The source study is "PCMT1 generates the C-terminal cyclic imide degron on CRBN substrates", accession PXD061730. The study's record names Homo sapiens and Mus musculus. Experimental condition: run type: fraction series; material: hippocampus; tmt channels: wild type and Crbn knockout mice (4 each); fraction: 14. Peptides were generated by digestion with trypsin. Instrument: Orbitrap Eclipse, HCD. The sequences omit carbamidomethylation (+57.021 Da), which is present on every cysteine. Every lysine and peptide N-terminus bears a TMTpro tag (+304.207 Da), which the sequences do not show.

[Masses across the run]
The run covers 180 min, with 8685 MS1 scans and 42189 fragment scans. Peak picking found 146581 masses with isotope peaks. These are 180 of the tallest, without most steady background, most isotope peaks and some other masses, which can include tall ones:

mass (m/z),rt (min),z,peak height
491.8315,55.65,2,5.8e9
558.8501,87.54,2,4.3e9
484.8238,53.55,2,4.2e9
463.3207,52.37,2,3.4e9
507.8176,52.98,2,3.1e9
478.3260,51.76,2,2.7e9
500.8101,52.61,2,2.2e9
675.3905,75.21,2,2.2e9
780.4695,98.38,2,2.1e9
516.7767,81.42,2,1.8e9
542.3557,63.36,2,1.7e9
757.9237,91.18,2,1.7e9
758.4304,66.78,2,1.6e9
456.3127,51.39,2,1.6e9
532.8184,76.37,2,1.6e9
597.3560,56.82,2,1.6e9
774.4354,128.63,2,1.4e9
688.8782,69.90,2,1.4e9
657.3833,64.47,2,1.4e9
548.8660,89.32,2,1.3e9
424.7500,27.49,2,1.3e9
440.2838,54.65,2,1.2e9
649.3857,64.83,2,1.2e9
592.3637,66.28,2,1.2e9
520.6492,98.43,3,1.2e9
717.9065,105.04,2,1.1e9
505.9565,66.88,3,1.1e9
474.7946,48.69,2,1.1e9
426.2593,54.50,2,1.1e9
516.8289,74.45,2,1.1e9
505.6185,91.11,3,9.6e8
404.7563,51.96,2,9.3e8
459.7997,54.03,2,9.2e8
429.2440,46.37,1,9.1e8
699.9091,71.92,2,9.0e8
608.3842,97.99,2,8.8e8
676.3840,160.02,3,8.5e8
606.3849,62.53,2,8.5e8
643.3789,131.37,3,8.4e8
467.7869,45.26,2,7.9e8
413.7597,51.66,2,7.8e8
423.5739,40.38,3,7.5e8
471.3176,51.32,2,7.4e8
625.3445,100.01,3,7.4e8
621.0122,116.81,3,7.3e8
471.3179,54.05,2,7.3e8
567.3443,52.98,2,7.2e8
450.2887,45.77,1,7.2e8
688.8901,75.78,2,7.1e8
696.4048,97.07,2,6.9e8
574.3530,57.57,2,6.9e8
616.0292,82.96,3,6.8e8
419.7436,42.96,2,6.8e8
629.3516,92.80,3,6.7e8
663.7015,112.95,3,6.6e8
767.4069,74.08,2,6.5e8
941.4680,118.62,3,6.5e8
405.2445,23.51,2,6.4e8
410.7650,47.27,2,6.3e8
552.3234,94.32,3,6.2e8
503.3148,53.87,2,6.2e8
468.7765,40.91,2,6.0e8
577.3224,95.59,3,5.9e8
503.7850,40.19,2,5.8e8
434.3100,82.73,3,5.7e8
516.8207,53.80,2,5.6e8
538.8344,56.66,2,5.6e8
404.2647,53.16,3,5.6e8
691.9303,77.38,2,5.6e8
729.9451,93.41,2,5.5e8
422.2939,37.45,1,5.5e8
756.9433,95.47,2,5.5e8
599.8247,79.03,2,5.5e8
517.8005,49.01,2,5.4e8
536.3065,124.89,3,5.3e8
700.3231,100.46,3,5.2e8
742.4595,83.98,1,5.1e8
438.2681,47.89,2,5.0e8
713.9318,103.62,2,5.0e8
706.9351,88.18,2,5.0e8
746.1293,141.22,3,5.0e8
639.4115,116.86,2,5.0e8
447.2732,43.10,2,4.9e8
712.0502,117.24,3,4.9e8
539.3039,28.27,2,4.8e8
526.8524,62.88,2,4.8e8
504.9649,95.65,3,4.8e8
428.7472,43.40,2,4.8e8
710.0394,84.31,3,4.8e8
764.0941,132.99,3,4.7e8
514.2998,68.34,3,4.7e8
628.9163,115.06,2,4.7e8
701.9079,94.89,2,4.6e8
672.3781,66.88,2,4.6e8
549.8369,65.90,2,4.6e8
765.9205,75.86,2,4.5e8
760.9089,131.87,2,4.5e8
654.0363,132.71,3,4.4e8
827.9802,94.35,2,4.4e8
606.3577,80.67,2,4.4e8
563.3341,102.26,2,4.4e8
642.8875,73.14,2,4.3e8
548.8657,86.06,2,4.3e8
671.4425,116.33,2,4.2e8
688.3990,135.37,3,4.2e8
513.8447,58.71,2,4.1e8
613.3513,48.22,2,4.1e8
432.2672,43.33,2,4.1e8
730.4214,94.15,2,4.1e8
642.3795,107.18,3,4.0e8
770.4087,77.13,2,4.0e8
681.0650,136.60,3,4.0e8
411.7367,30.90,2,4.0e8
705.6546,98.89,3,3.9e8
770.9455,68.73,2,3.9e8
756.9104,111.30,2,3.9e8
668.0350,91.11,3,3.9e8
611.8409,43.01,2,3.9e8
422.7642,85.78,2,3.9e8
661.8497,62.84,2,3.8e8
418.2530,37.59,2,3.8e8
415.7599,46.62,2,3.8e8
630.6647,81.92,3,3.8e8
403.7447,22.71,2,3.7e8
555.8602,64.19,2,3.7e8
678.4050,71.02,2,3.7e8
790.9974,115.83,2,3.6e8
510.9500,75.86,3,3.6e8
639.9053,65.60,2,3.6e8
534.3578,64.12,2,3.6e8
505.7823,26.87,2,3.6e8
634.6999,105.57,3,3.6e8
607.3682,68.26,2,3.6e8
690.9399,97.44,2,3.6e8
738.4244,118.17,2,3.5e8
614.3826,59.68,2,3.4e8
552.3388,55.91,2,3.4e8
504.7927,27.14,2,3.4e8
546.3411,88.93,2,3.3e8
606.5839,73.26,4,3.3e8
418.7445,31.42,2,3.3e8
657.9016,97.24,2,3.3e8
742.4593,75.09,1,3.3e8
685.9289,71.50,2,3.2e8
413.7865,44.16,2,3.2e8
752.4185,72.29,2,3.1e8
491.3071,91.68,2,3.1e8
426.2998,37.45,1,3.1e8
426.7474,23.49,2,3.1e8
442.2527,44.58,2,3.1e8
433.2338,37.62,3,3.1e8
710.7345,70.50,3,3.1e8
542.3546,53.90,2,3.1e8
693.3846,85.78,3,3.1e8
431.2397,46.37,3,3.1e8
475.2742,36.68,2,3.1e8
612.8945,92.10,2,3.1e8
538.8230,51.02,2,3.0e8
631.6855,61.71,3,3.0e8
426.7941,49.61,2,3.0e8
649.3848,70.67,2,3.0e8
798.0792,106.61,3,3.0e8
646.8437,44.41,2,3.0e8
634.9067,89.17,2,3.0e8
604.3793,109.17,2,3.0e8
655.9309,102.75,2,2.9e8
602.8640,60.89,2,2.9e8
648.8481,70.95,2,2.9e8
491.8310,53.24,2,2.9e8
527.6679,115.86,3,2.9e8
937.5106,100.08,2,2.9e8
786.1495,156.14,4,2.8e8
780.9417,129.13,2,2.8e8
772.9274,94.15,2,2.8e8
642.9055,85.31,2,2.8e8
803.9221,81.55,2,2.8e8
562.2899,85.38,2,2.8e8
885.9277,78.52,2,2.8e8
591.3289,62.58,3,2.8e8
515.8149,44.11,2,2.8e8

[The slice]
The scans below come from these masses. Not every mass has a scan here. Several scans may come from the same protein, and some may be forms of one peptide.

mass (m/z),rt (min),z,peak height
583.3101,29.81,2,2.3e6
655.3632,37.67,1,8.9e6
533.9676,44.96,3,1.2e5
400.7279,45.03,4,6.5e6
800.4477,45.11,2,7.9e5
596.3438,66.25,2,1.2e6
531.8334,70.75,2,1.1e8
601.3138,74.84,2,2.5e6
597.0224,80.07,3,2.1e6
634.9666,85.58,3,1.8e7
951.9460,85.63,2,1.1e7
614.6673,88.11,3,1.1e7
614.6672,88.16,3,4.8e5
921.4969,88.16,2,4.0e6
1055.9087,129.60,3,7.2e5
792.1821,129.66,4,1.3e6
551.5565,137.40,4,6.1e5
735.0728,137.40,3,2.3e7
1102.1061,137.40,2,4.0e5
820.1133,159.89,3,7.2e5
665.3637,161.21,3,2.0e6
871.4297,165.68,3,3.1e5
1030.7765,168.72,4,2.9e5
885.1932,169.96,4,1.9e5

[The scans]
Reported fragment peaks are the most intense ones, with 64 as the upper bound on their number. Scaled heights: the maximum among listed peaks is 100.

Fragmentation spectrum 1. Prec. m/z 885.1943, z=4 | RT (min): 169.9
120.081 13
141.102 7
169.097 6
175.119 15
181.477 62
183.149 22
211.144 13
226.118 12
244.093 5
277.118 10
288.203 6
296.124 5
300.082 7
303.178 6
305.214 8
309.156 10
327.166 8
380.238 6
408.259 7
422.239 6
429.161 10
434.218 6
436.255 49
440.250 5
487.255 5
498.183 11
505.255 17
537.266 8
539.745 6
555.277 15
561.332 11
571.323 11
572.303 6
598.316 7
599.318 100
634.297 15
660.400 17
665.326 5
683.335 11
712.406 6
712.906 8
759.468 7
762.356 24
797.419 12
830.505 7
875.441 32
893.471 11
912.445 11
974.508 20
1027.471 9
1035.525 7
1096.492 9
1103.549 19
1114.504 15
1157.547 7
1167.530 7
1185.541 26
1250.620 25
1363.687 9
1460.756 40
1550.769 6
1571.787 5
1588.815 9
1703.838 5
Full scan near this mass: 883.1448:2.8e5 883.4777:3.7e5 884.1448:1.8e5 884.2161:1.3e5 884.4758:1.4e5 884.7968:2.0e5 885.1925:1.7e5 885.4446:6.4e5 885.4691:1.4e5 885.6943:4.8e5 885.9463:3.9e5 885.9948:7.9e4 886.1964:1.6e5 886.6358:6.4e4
Peak identities: 599.318: b2; 436.255: b1; 1460.756: y12; 875.441: y7; 1185.541: b8; 1250.620: y10; 762.356: y6; 183.149: PL-CO internal; 974.508: y8; 1103.549: y9; 505.255: y4; 634.297: y5; 555.277: PAGTLD internal; 1114.504: b7; 175.119: y1; 211.144: PL internal; 120.081: imm. F; 226.118: QP internal; 797.419: b4; 571.323: a2; 912.445: b5; 429.161: PTDD internal; 277.118: FE internal; 1027.471: b6; 1588.815: y13; 1096.492: b7-H2O; 327.166: PAGT internal; 305.214: intact tag; 1157.547: a8; 1167.530: b8-H2O; 408.259: a1; 141.102: AP-CO internal; 303.178: y2; 169.097: AP internal; 434.218: y3; 244.093: DQ internal; 440.250: PAGTL internal; 1703.838: y14; 1571.787: y13-NH3; 487.255: PLFE internal
Call: MYPTDDSAPLPAGTLDQPLFEVIQEAMQR
ID confidence: confident, 99%

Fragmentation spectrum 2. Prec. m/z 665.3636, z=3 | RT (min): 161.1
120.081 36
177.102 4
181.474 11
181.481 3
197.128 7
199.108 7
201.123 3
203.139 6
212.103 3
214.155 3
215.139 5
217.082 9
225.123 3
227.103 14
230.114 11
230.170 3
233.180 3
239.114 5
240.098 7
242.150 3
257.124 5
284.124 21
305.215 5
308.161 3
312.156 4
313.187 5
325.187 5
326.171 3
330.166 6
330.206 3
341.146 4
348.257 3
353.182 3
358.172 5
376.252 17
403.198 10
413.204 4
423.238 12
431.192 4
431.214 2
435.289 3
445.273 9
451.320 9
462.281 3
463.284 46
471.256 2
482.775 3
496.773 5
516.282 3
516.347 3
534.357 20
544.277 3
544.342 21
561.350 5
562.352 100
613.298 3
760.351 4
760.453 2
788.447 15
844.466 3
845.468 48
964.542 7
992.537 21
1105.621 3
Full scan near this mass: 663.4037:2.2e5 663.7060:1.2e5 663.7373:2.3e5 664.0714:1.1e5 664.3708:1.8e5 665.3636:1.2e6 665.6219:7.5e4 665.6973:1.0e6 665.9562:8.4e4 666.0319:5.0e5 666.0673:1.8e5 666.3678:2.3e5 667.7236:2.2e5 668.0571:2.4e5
Peak identities: -
Call: no reliable match

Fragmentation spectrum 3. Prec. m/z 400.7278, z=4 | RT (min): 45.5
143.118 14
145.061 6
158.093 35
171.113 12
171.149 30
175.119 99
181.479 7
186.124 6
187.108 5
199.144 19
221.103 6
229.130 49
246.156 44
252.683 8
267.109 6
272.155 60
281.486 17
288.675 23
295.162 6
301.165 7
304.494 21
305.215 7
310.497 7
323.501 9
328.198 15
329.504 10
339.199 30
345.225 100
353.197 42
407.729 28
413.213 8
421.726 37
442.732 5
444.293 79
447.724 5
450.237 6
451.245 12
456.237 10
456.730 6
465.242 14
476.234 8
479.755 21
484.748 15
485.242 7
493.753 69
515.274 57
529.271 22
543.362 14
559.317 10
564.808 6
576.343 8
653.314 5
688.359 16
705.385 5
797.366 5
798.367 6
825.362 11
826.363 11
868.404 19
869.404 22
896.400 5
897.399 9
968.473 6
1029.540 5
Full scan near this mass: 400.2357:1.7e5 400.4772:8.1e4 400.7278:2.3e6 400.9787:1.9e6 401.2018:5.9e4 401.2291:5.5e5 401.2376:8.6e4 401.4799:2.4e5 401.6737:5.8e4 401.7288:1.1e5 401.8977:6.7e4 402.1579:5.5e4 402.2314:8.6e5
Peak identities: 345.225: y3; 175.119: y1; 444.293: y4; 493.753: b6++; 229.130: y2-NH3; 246.156: y2; 353.197: b3++; 421.726: b4++; 158.093: y1-NH3; 171.149: VV-CO internal; 288.675: b2++; 529.271: b7++; 199.144: VV internal; 281.486: b4+++; 688.359: b3-NH3; 328.198: y3-NH3; 484.748: b6-H2O++; 465.242: b5++; 543.362: y5; 143.118: AV-CO internal; 171.113: AV internal; 456.237: b5-H2O++; 559.317: b2-NH3; 329.504: b6+++; 576.343: b2; 413.213: b4-NH3++; 485.242: b6-NH3++; 310.497: b5+++; 305.215: intact tag; 456.730: b5-NH3++; 267.109: EH internal; 145.061: SG internal; 705.385: b3
Call: RDEHSGAVVVAR
ID confidence: confident, 99%

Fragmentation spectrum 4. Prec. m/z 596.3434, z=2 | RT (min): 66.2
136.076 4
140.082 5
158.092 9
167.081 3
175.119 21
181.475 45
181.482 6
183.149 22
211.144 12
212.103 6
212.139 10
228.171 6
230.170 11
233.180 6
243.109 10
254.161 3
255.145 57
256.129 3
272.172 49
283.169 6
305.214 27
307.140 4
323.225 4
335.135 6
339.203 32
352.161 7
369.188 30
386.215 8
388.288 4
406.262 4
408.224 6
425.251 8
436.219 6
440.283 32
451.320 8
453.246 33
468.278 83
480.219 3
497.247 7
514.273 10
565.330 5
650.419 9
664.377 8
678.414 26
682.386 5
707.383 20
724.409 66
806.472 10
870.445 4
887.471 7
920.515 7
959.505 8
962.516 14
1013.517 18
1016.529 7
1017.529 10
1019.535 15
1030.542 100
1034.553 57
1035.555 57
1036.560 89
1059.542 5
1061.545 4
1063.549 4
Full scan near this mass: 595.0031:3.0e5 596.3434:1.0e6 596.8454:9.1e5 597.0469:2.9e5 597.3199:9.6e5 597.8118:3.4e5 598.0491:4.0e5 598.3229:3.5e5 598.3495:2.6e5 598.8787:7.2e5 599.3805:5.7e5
Peak identities: 468.278: b1; 724.409: y6; 255.145: y2-NH3; 272.172: y2; 453.246: PIQN internal; 339.203: PIQ internal; 440.283: a1; 369.188: y3-NH3; 305.214: intact tag; 678.414: b3; 175.119: y1; 707.383: y6-NH3; 806.472: b4; 514.273: y4; 650.419: a3; 158.092: y1-NH3; 386.215: y3; 497.247: y4-NH3; 920.515: b5; 565.330: b2; 136.076: imm. Y; 254.161: y2-H2O
Call: YPIQNPR
ID confidence: confident, 99%

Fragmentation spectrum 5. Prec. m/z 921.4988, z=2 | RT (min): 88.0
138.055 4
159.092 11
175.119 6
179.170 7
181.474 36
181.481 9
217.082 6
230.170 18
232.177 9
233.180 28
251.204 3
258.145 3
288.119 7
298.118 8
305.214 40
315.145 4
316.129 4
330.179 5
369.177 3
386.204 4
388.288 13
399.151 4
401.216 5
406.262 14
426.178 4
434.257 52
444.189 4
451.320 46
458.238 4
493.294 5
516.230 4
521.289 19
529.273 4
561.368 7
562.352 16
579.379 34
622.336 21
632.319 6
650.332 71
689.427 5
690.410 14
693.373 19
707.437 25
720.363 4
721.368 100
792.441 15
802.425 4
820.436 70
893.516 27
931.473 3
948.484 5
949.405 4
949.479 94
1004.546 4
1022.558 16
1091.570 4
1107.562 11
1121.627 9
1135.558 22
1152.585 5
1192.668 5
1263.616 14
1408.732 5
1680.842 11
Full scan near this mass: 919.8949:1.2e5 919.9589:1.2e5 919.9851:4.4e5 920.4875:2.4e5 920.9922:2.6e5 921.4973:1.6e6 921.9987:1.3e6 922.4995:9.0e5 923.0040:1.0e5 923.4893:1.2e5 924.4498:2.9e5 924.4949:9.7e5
Peak identities: 721.368: b4; 949.479: b6; 650.332: b3; 820.436: b5; 434.257: b1; 451.320: y1; 305.214: intact tag; 579.379: y2; 893.516: y4; 707.437: y3; 1135.558: b7; 622.336: a3; 521.289: b2; 693.373: a4; 562.352: y2-NH3; 1022.558: y5; 792.441: a5; 1263.616: b8; 690.410: y3-NH3; 406.262: a1; 1107.562: a7; 159.092: imm. W; 1121.627: y6; 298.118: EW-H2O internal; 288.119: SEA internal; 561.368: y2-H2O; 217.082: SE internal; 632.319: b3-H2O; 1192.668: y7; 493.294: a2; 689.427: y3-H2O; 1408.732: y9; 426.178: EWQ-H2O internal; 802.425: b5-H2O; 1004.546: y5-H2O; 315.145: WQ internal; 316.129: EW internal; 444.189: EWQ internal; 931.473: b6-H2O
Call: ESEAVEWQQK
ID confidence: confident, 99%

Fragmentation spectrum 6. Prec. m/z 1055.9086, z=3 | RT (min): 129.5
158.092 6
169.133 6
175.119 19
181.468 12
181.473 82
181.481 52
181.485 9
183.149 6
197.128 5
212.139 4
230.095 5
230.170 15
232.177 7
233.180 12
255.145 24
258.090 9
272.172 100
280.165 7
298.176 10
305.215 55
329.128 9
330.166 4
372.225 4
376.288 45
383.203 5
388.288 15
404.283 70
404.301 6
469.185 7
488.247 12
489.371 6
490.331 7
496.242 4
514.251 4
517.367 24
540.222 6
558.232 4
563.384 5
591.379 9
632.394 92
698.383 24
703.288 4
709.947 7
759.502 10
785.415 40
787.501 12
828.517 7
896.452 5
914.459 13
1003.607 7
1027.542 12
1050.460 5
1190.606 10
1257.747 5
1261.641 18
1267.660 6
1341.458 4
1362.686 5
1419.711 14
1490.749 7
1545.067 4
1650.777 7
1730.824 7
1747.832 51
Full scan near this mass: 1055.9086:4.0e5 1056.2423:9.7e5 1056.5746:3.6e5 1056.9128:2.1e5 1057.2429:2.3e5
Peak identities: 272.172: y2; 632.394: b3; 404.283: b1; 305.215: intact tag; 1747.832: y16; 376.288: a1; 785.415: y7; 698.383: y6; 517.367: b2; 255.145: y2-NH3; 175.119: y1; 1261.641: y11; 1419.711: y13; 914.459: y8; 1027.542: y9; 488.247: y4; 787.501: PVTGK internal; 1190.606: y10; 298.176: PVT internal; 591.379: TGK internal; 258.090: PC internal; 329.128: PCA internal; 490.331: GK internal; 709.947: b8++; 1650.777: y15; 280.165: PVT-H2O internal; 1490.749: y14; 828.517: b5; 158.092: y1-NH3; 489.371: a2; 1267.660: y21++; 169.133: PV-CO internal; 383.203: y3-H2O; 197.128: PV internal; 1362.686: y12; 230.095: PC-CO internal; 896.452: y8-H2O; 330.166: LES internal; 558.232: PCAGTA internal
Call: VIDPVTGKPCAGTAYLESPLSEPR
ID confidence: confident, 99%

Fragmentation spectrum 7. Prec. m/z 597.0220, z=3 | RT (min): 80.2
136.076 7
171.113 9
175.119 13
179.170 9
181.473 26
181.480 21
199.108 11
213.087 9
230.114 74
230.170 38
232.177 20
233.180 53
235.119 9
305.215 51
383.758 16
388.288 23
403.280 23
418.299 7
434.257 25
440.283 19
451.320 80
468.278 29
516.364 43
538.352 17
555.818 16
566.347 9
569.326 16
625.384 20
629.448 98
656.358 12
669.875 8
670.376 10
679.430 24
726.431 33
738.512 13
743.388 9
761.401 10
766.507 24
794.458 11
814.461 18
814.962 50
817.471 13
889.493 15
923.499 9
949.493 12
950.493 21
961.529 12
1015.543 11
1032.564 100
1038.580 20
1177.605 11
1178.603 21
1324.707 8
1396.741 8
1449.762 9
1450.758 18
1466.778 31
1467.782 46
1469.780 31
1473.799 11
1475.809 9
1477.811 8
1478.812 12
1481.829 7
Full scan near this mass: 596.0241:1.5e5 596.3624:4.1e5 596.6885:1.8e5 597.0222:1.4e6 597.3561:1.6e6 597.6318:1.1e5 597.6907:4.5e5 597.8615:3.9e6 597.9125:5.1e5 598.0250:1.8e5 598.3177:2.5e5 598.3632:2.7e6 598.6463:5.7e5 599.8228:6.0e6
Peak identities: 451.320: y1; 305.215: intact tag; 434.257: b1; 679.430: y3; 555.818: b4++; 794.458: y4; 670.376: b6++ isotope; 566.347: y2; 923.499: y5; 669.875: b6++
Call: EKEDLDK
ID confidence: fairly confident, 90%

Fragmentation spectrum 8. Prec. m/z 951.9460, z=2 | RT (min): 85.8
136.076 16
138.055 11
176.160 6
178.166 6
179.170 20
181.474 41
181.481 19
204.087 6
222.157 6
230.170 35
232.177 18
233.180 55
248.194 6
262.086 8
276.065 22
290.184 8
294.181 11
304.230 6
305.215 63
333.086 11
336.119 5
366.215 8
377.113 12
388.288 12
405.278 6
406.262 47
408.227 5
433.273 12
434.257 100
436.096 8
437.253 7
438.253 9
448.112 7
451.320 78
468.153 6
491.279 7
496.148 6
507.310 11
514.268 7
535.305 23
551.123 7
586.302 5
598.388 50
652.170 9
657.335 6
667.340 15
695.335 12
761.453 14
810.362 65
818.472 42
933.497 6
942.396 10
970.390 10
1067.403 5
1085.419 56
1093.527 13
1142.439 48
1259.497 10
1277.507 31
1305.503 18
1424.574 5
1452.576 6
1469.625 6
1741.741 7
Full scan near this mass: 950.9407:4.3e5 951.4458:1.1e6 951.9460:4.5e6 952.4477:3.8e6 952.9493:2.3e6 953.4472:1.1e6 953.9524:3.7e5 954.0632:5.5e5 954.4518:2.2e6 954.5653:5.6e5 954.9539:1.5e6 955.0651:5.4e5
Peak identities: 434.257: b1; 451.320: y1; 810.362: b4; 305.215: intact tag; 1085.419: b6; 598.388: y2; 1142.439: b7; 406.262: a1; 818.472: y4; 1277.507: a8; 535.305: b2; 276.065: CD internal; 1305.503: b8; 136.076: imm. Y; 667.340: a3; 761.453: y3; 1093.527: y6; 695.335: b3; 377.113: TCD internal; 507.310: a2; 333.086: CDG internal; 970.390: b5; 942.396: a5; 262.086: TC internal; 436.096: CDC internal; 551.123: CDCD internal; 448.112: DCDG internal; 933.497: y5; 1452.576: b9; 496.148: CDGY internal; 1469.625: y9; 1424.574: a9; 336.119: DGY internal; 1067.403: b6-H2O
Call: ETCDCDGYFK
ID confidence: confident, 99%

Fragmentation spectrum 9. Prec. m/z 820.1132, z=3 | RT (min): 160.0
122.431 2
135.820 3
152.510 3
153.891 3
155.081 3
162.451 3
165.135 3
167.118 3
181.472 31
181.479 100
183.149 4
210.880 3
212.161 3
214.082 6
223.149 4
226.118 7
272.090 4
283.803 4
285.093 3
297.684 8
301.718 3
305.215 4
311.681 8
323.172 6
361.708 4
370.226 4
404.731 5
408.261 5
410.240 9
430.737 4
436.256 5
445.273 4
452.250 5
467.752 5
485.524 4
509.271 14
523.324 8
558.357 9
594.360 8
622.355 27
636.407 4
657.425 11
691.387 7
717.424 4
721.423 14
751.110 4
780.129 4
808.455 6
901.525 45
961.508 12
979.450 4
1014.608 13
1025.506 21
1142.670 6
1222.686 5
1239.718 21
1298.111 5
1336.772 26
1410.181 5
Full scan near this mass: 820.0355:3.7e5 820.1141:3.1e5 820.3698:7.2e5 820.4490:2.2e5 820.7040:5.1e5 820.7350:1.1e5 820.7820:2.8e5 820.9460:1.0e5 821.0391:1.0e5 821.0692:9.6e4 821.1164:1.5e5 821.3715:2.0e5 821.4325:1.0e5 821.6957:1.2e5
Peak identities: 901.525: y8; 622.355: b3; 1336.772: y12; 1239.718: y11; 1025.506: b7; 509.271: b2; 721.423: b4; 1014.608: y9; 961.508: b7-CH4SO; 657.425: b4-CH4SO; 410.240: PLAQ internal; 558.357: b3-CH4SO; 594.360: a3; 523.324: PLAQI internal; 691.387: y6; 1142.670: y10; 323.172: PPQ internal; 808.455: b5; 436.256: PPQL internal; 452.250: b1; 1222.686: y11-NH3; 445.273: b2-CH4SO; 305.215: intact tag
Call: M[+15.9949]GLVSCGPPPQLPLAQIFGR
ID confidence: confident, 99%

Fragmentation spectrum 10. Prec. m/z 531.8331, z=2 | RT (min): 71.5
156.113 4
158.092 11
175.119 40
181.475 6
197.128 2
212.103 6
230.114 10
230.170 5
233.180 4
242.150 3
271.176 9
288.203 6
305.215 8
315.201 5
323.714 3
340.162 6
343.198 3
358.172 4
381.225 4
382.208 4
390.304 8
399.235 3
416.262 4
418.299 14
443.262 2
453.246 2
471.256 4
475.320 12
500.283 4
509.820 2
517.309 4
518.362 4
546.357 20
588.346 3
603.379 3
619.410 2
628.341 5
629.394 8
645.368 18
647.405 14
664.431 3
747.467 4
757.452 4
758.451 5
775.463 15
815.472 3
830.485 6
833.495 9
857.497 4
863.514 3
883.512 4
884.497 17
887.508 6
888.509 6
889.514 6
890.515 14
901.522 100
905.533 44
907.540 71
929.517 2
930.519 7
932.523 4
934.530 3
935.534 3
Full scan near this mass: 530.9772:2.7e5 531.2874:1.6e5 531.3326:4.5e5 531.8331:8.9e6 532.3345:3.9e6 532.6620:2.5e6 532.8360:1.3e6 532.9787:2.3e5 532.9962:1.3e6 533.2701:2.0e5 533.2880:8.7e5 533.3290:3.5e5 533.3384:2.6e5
Peak identities: 175.119: y1; 546.357: b3; 645.368: y6; 775.463: b5; 418.299: b1; 647.405: b4; 475.320: b2; 158.092: y1-NH3; 230.114: GAT internal; 271.176: y2-NH3; 390.304: a1; 305.215: intact tag; 629.394: b4-H2O; 212.103: GAT-H2O internal; 288.203: y2; 628.341: y6-NH3; 416.262: y3; 500.283: y4-NH3; 747.467: a5; 757.452: b5-H2O; 518.362: a3; 358.172: GATQ internal; 517.309: y4; 588.346: y5; 399.235: y3-NH3; 343.198: TQL internal; 619.410: a4
Call: IGATQLR
ID confidence: confident, 99%

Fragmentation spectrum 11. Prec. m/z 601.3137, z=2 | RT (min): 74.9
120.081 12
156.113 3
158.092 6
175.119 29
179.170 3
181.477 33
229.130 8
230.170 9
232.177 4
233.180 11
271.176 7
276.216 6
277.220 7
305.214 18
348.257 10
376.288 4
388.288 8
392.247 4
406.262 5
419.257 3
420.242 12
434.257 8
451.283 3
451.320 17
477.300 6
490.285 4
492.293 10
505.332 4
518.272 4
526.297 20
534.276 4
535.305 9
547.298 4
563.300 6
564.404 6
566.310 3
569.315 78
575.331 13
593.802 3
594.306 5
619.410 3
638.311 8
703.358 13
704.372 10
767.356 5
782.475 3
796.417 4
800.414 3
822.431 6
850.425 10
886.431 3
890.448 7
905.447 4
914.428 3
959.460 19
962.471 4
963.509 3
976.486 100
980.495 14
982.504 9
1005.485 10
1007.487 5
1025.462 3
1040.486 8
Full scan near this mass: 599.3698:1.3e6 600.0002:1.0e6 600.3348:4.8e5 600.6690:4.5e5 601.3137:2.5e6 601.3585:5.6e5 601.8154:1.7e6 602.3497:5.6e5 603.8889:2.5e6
Peak identities: 569.315: parent-CH4SO++; 175.119: y1; 305.214: intact tag; 575.331: y5-CH4SO; 703.358: b4-CH4SO; 120.081: imm. F; 850.425: b5-CH4SO; 704.372: y6-CH4SO; 492.293: y4; 535.305: a2; 434.257: b1; 271.176: y2-NH3; 563.300: b2; 158.092: y1-NH3; 406.262: a1; 767.356: b4; 914.428: b5; 963.509: b6-CH4SO; 886.431: a5
Call: EEM[+15.9949]GFLR
ID confidence: fairly confident, 90%

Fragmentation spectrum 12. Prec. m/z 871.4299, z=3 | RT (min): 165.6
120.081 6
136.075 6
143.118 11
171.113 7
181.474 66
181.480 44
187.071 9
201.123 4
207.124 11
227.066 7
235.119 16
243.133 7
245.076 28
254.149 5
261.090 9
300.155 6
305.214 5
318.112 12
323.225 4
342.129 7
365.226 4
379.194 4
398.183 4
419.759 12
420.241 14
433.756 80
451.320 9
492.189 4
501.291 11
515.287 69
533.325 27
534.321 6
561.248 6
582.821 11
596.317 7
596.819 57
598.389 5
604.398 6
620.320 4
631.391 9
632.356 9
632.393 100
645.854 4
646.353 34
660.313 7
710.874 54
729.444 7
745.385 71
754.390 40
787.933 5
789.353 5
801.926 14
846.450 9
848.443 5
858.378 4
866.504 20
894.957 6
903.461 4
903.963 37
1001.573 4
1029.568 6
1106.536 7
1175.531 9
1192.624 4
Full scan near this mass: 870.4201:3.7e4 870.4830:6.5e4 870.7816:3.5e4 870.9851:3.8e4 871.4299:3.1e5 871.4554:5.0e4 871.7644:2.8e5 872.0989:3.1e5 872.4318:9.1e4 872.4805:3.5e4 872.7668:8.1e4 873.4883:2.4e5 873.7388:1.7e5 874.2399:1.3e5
Peak identities: 632.393: b3; 433.756: b5++; 745.385: b10-H2O++; 515.287: b6++; 596.819: b7++; 710.874: b9++; 754.390: b10++; 903.963: b13++; 646.353: b8++; 245.076: y2-H2O; 533.325: b2; 866.504: b5; 235.119: PH internal; 801.926: b11-H2O++; 420.241: b1; 318.112: MEG internal; 207.124: PH-CO internal; 143.118: GL-CO internal; 261.090: ME internal; 187.071: AD internal; 846.450: b12++; 171.113: GL internal; 660.313: PHYYV internal; 243.133: LE internal; 729.444: b4; 604.398: a3; 561.248: PHYY internal; 136.075: imm. Y; 300.155: IAD internal; 1029.568: b6; 894.957: b13-H2O++; 789.353: PHYYVE internal; 305.214: intact tag; 398.183: PHY internal; 1001.573: a6; 1192.624: b7; 201.123: SI internal
Call: DLVPHYYVESIADLMEGLED
ID confidence: confident, 99%

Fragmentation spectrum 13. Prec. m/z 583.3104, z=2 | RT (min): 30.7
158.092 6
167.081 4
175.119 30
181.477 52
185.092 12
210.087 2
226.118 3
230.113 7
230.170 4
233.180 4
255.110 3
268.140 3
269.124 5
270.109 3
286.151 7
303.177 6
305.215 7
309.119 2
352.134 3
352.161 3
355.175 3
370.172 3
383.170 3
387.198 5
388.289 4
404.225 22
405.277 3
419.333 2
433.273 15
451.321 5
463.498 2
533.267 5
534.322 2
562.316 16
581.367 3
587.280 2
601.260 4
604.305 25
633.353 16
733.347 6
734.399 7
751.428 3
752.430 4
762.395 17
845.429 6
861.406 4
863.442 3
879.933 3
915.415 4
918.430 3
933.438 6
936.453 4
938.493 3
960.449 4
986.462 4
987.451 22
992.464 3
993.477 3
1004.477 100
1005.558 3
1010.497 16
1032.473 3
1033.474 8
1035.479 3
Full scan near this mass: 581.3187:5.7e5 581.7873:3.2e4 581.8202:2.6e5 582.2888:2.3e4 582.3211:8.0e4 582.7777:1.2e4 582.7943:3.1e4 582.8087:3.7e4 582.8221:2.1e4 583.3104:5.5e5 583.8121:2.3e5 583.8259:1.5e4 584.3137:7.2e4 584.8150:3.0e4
Peak identities: 175.119: y1; 604.305: y5; 404.225: y3; 762.395: b4; 562.316: b2; 633.353: b3; 433.273: b1; 305.215: intact tag; 286.151: y2-NH3; 734.399: a4; 158.092: y1-NH3; 303.177: y2; 733.347: y6; 845.429: b5-H2O; 533.267: y4; 387.198: y3-NH3; 863.442: b5; 405.277: a1; 587.280: y5-NH3; 534.322: a2
Call: QEAETQR
ID confidence: confident, 99%

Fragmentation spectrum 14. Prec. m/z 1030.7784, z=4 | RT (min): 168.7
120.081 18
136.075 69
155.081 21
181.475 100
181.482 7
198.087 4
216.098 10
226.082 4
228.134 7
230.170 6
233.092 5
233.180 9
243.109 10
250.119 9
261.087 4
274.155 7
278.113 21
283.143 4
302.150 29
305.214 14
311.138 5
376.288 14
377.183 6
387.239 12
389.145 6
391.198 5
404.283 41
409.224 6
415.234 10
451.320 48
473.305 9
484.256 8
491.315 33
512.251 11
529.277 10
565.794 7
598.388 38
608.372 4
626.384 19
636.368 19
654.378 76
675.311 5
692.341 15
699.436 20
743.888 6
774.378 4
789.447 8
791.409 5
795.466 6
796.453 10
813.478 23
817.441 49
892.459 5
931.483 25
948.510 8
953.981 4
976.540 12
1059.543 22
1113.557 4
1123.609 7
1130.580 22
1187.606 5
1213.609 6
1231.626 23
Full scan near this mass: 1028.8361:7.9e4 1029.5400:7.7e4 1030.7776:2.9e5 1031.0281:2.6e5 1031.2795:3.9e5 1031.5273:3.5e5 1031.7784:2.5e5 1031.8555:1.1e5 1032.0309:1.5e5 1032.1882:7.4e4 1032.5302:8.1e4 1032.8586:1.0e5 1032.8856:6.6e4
Peak identities: 654.378: b3; 136.075: imm. Y; 817.441: b4; 451.320: y1; 404.283: b1; 598.388: y2; 491.315: b2; 302.150: PGF internal; 931.483: b5; 813.478: y4; 1231.626: b8; 1059.543: b6; 1130.580: b7; 155.081: PG internal; 278.113: YN internal; 699.436: y3; 636.368: b3-H2O; 626.384: a3; 120.081: imm. F; 692.341: PGFLNY internal; 305.214: intact tag; 376.288: a1; 976.540: y5; 243.109: NQ internal; 415.234: PGFL internal; 796.453: y4-NH3; 529.277: PGFLN internal; 216.098: TN internal; 250.119: YN-CO internal; 473.305: b2-H2O; 789.447: a4; 1123.609: y6; 228.134: LN internal; 1213.609: b8-H2O; 795.466: y4-H2O; 377.183: NYV internal; 311.138: FY internal; 391.198: LNY internal; 1113.557: b7-NH3; 198.087: TN-H2O internal; 283.143: FY-CO internal
Call: VSYYNQATPGFLNYVTTNVSGLSSEFYNTFK
ID confidence: fairly confident, 90%

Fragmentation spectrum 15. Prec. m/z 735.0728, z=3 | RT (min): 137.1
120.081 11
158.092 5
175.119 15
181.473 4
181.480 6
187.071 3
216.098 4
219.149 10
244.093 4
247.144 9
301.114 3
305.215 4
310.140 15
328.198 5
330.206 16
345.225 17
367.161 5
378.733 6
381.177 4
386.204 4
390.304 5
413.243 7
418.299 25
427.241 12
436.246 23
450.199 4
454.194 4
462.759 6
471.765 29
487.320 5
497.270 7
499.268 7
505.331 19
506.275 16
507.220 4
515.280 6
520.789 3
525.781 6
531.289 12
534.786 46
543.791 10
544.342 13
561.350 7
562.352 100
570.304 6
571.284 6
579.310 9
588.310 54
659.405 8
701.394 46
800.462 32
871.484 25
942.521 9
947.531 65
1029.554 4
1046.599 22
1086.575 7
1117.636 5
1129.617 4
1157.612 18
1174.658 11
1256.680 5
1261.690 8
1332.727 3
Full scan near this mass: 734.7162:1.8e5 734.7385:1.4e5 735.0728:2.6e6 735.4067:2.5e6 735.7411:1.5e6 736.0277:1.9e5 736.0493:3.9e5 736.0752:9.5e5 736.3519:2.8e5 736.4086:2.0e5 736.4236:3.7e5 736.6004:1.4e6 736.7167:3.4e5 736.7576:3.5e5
Peak identities: 562.352: b3; 947.531: y9; 588.310: y6; 701.394: y7; 800.462: y8; 871.484: b6; 418.299: b1; 1046.599: y10; 505.331: b2; 1157.612: b10; 345.225: y3; 310.140: PPD internal; 175.119: y1; 544.342: b3-H2O; 531.289: y5; 1174.658: y12; 120.081: imm. F; 219.149: VF-CO internal; 247.144: VF internal; 942.521: b7; 1261.690: y13; 659.405: b4; 1086.575: b9; 570.304: y6-H2O; 571.284: y6-NH3; 1117.636: y11; 328.198: y3-NH3; 390.304: a1; 367.161: GPPD internal; 158.092: y1-NH3; 487.320: b2-H2O; 1256.680: b11; 216.098: ASG internal; 1129.617: a10; 305.215: intact tag; 381.177: PPDA internal; 244.093: GGE internal; 1029.554: b8; 187.071: DA internal; 1332.727: y14; 301.114: GGEG internal
Call: LSGPPDASGAVFVLGGEGLR
ID confidence: confident, 99%

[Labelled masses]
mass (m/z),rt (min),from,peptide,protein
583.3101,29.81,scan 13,QEAETQR,Acot11
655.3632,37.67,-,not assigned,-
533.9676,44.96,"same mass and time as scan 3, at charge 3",RDEHSGAVVVAR,Mpp3
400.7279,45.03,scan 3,RDEHSGAVVVAR,Mpp3
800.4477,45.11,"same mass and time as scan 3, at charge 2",RDEHSGAVVVAR,Mpp3
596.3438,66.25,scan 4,YPIQNPR,Bcan
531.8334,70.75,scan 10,IGATQLR,Bcan
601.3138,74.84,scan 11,EEM[+15.9949]GFLR,Mpp3 (or a close relative)
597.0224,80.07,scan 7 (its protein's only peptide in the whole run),EKEDLDK,Ndufaf1 (rests on one peptide)
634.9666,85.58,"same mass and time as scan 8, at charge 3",ETCDCDGYFK,Mpp3
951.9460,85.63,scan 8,ETCDCDGYFK,Mpp3
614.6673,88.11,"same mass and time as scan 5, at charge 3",ESEAVEWQQK,Msn
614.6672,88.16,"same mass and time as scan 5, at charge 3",ESEAVEWQQK,Msn
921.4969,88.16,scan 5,ESEAVEWQQK,Msn
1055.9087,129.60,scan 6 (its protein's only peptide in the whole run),VIDPVTGKPCAGTAYLESPLSEPR,Mrps17 (rests on one peptide)
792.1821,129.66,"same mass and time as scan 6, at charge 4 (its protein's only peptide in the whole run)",VIDPVTGKPCAGTAYLESPLSEPR,Mrps17 (rests on one peptide)
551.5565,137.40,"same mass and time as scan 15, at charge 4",LSGPPDASGAVFVLGGEGLR,Pdxp
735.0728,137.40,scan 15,LSGPPDASGAVFVLGGEGLR,Pdxp
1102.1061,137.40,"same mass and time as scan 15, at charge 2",LSGPPDASGAVFVLGGEGLR,Pdxp
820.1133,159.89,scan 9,M[+15.9949]GLVSCGPPPQLPLAQIFGR,Bcan
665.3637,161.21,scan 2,not assigned,-
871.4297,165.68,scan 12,DLVPHYYVESIADLMEGLED,Pdxp
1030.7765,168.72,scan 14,VSYYNQATPGFLNYVTTNVSGLSSEFYNTFK,Acot11
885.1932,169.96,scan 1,MYPTDDSAPLPAGTLDQPLFEVIQEAMQR,Agl

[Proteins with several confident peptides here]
- Scans 3, 8 and 11: 3 peptides of MAGUK p55 subfamily member 3 (Mpp3, O88910). These scans cover residues 29-35, 153-164 and 323-332 of its 568 residues. 1 of the peptides could also come from a close relative.
- Scans 4, 9 and 10: 3 peptides of Brevican core protein (Bcan, Q61361). These scans cover residues 39-45, 214-220 and 786-805 of its 883 residues.
- Scans 12 and 15: 2 peptides of Chronophin (Pdxp, P60487). These scans cover residues 100-119 and 273-292 of its 292 residues.
- Scans 13 and 14: 2 peptides of Acyl-coenzyme A thioesterase 11 (Acot11, Q8VHQ9). These scans cover residues 308-314 and 544-574 of its 594 residues.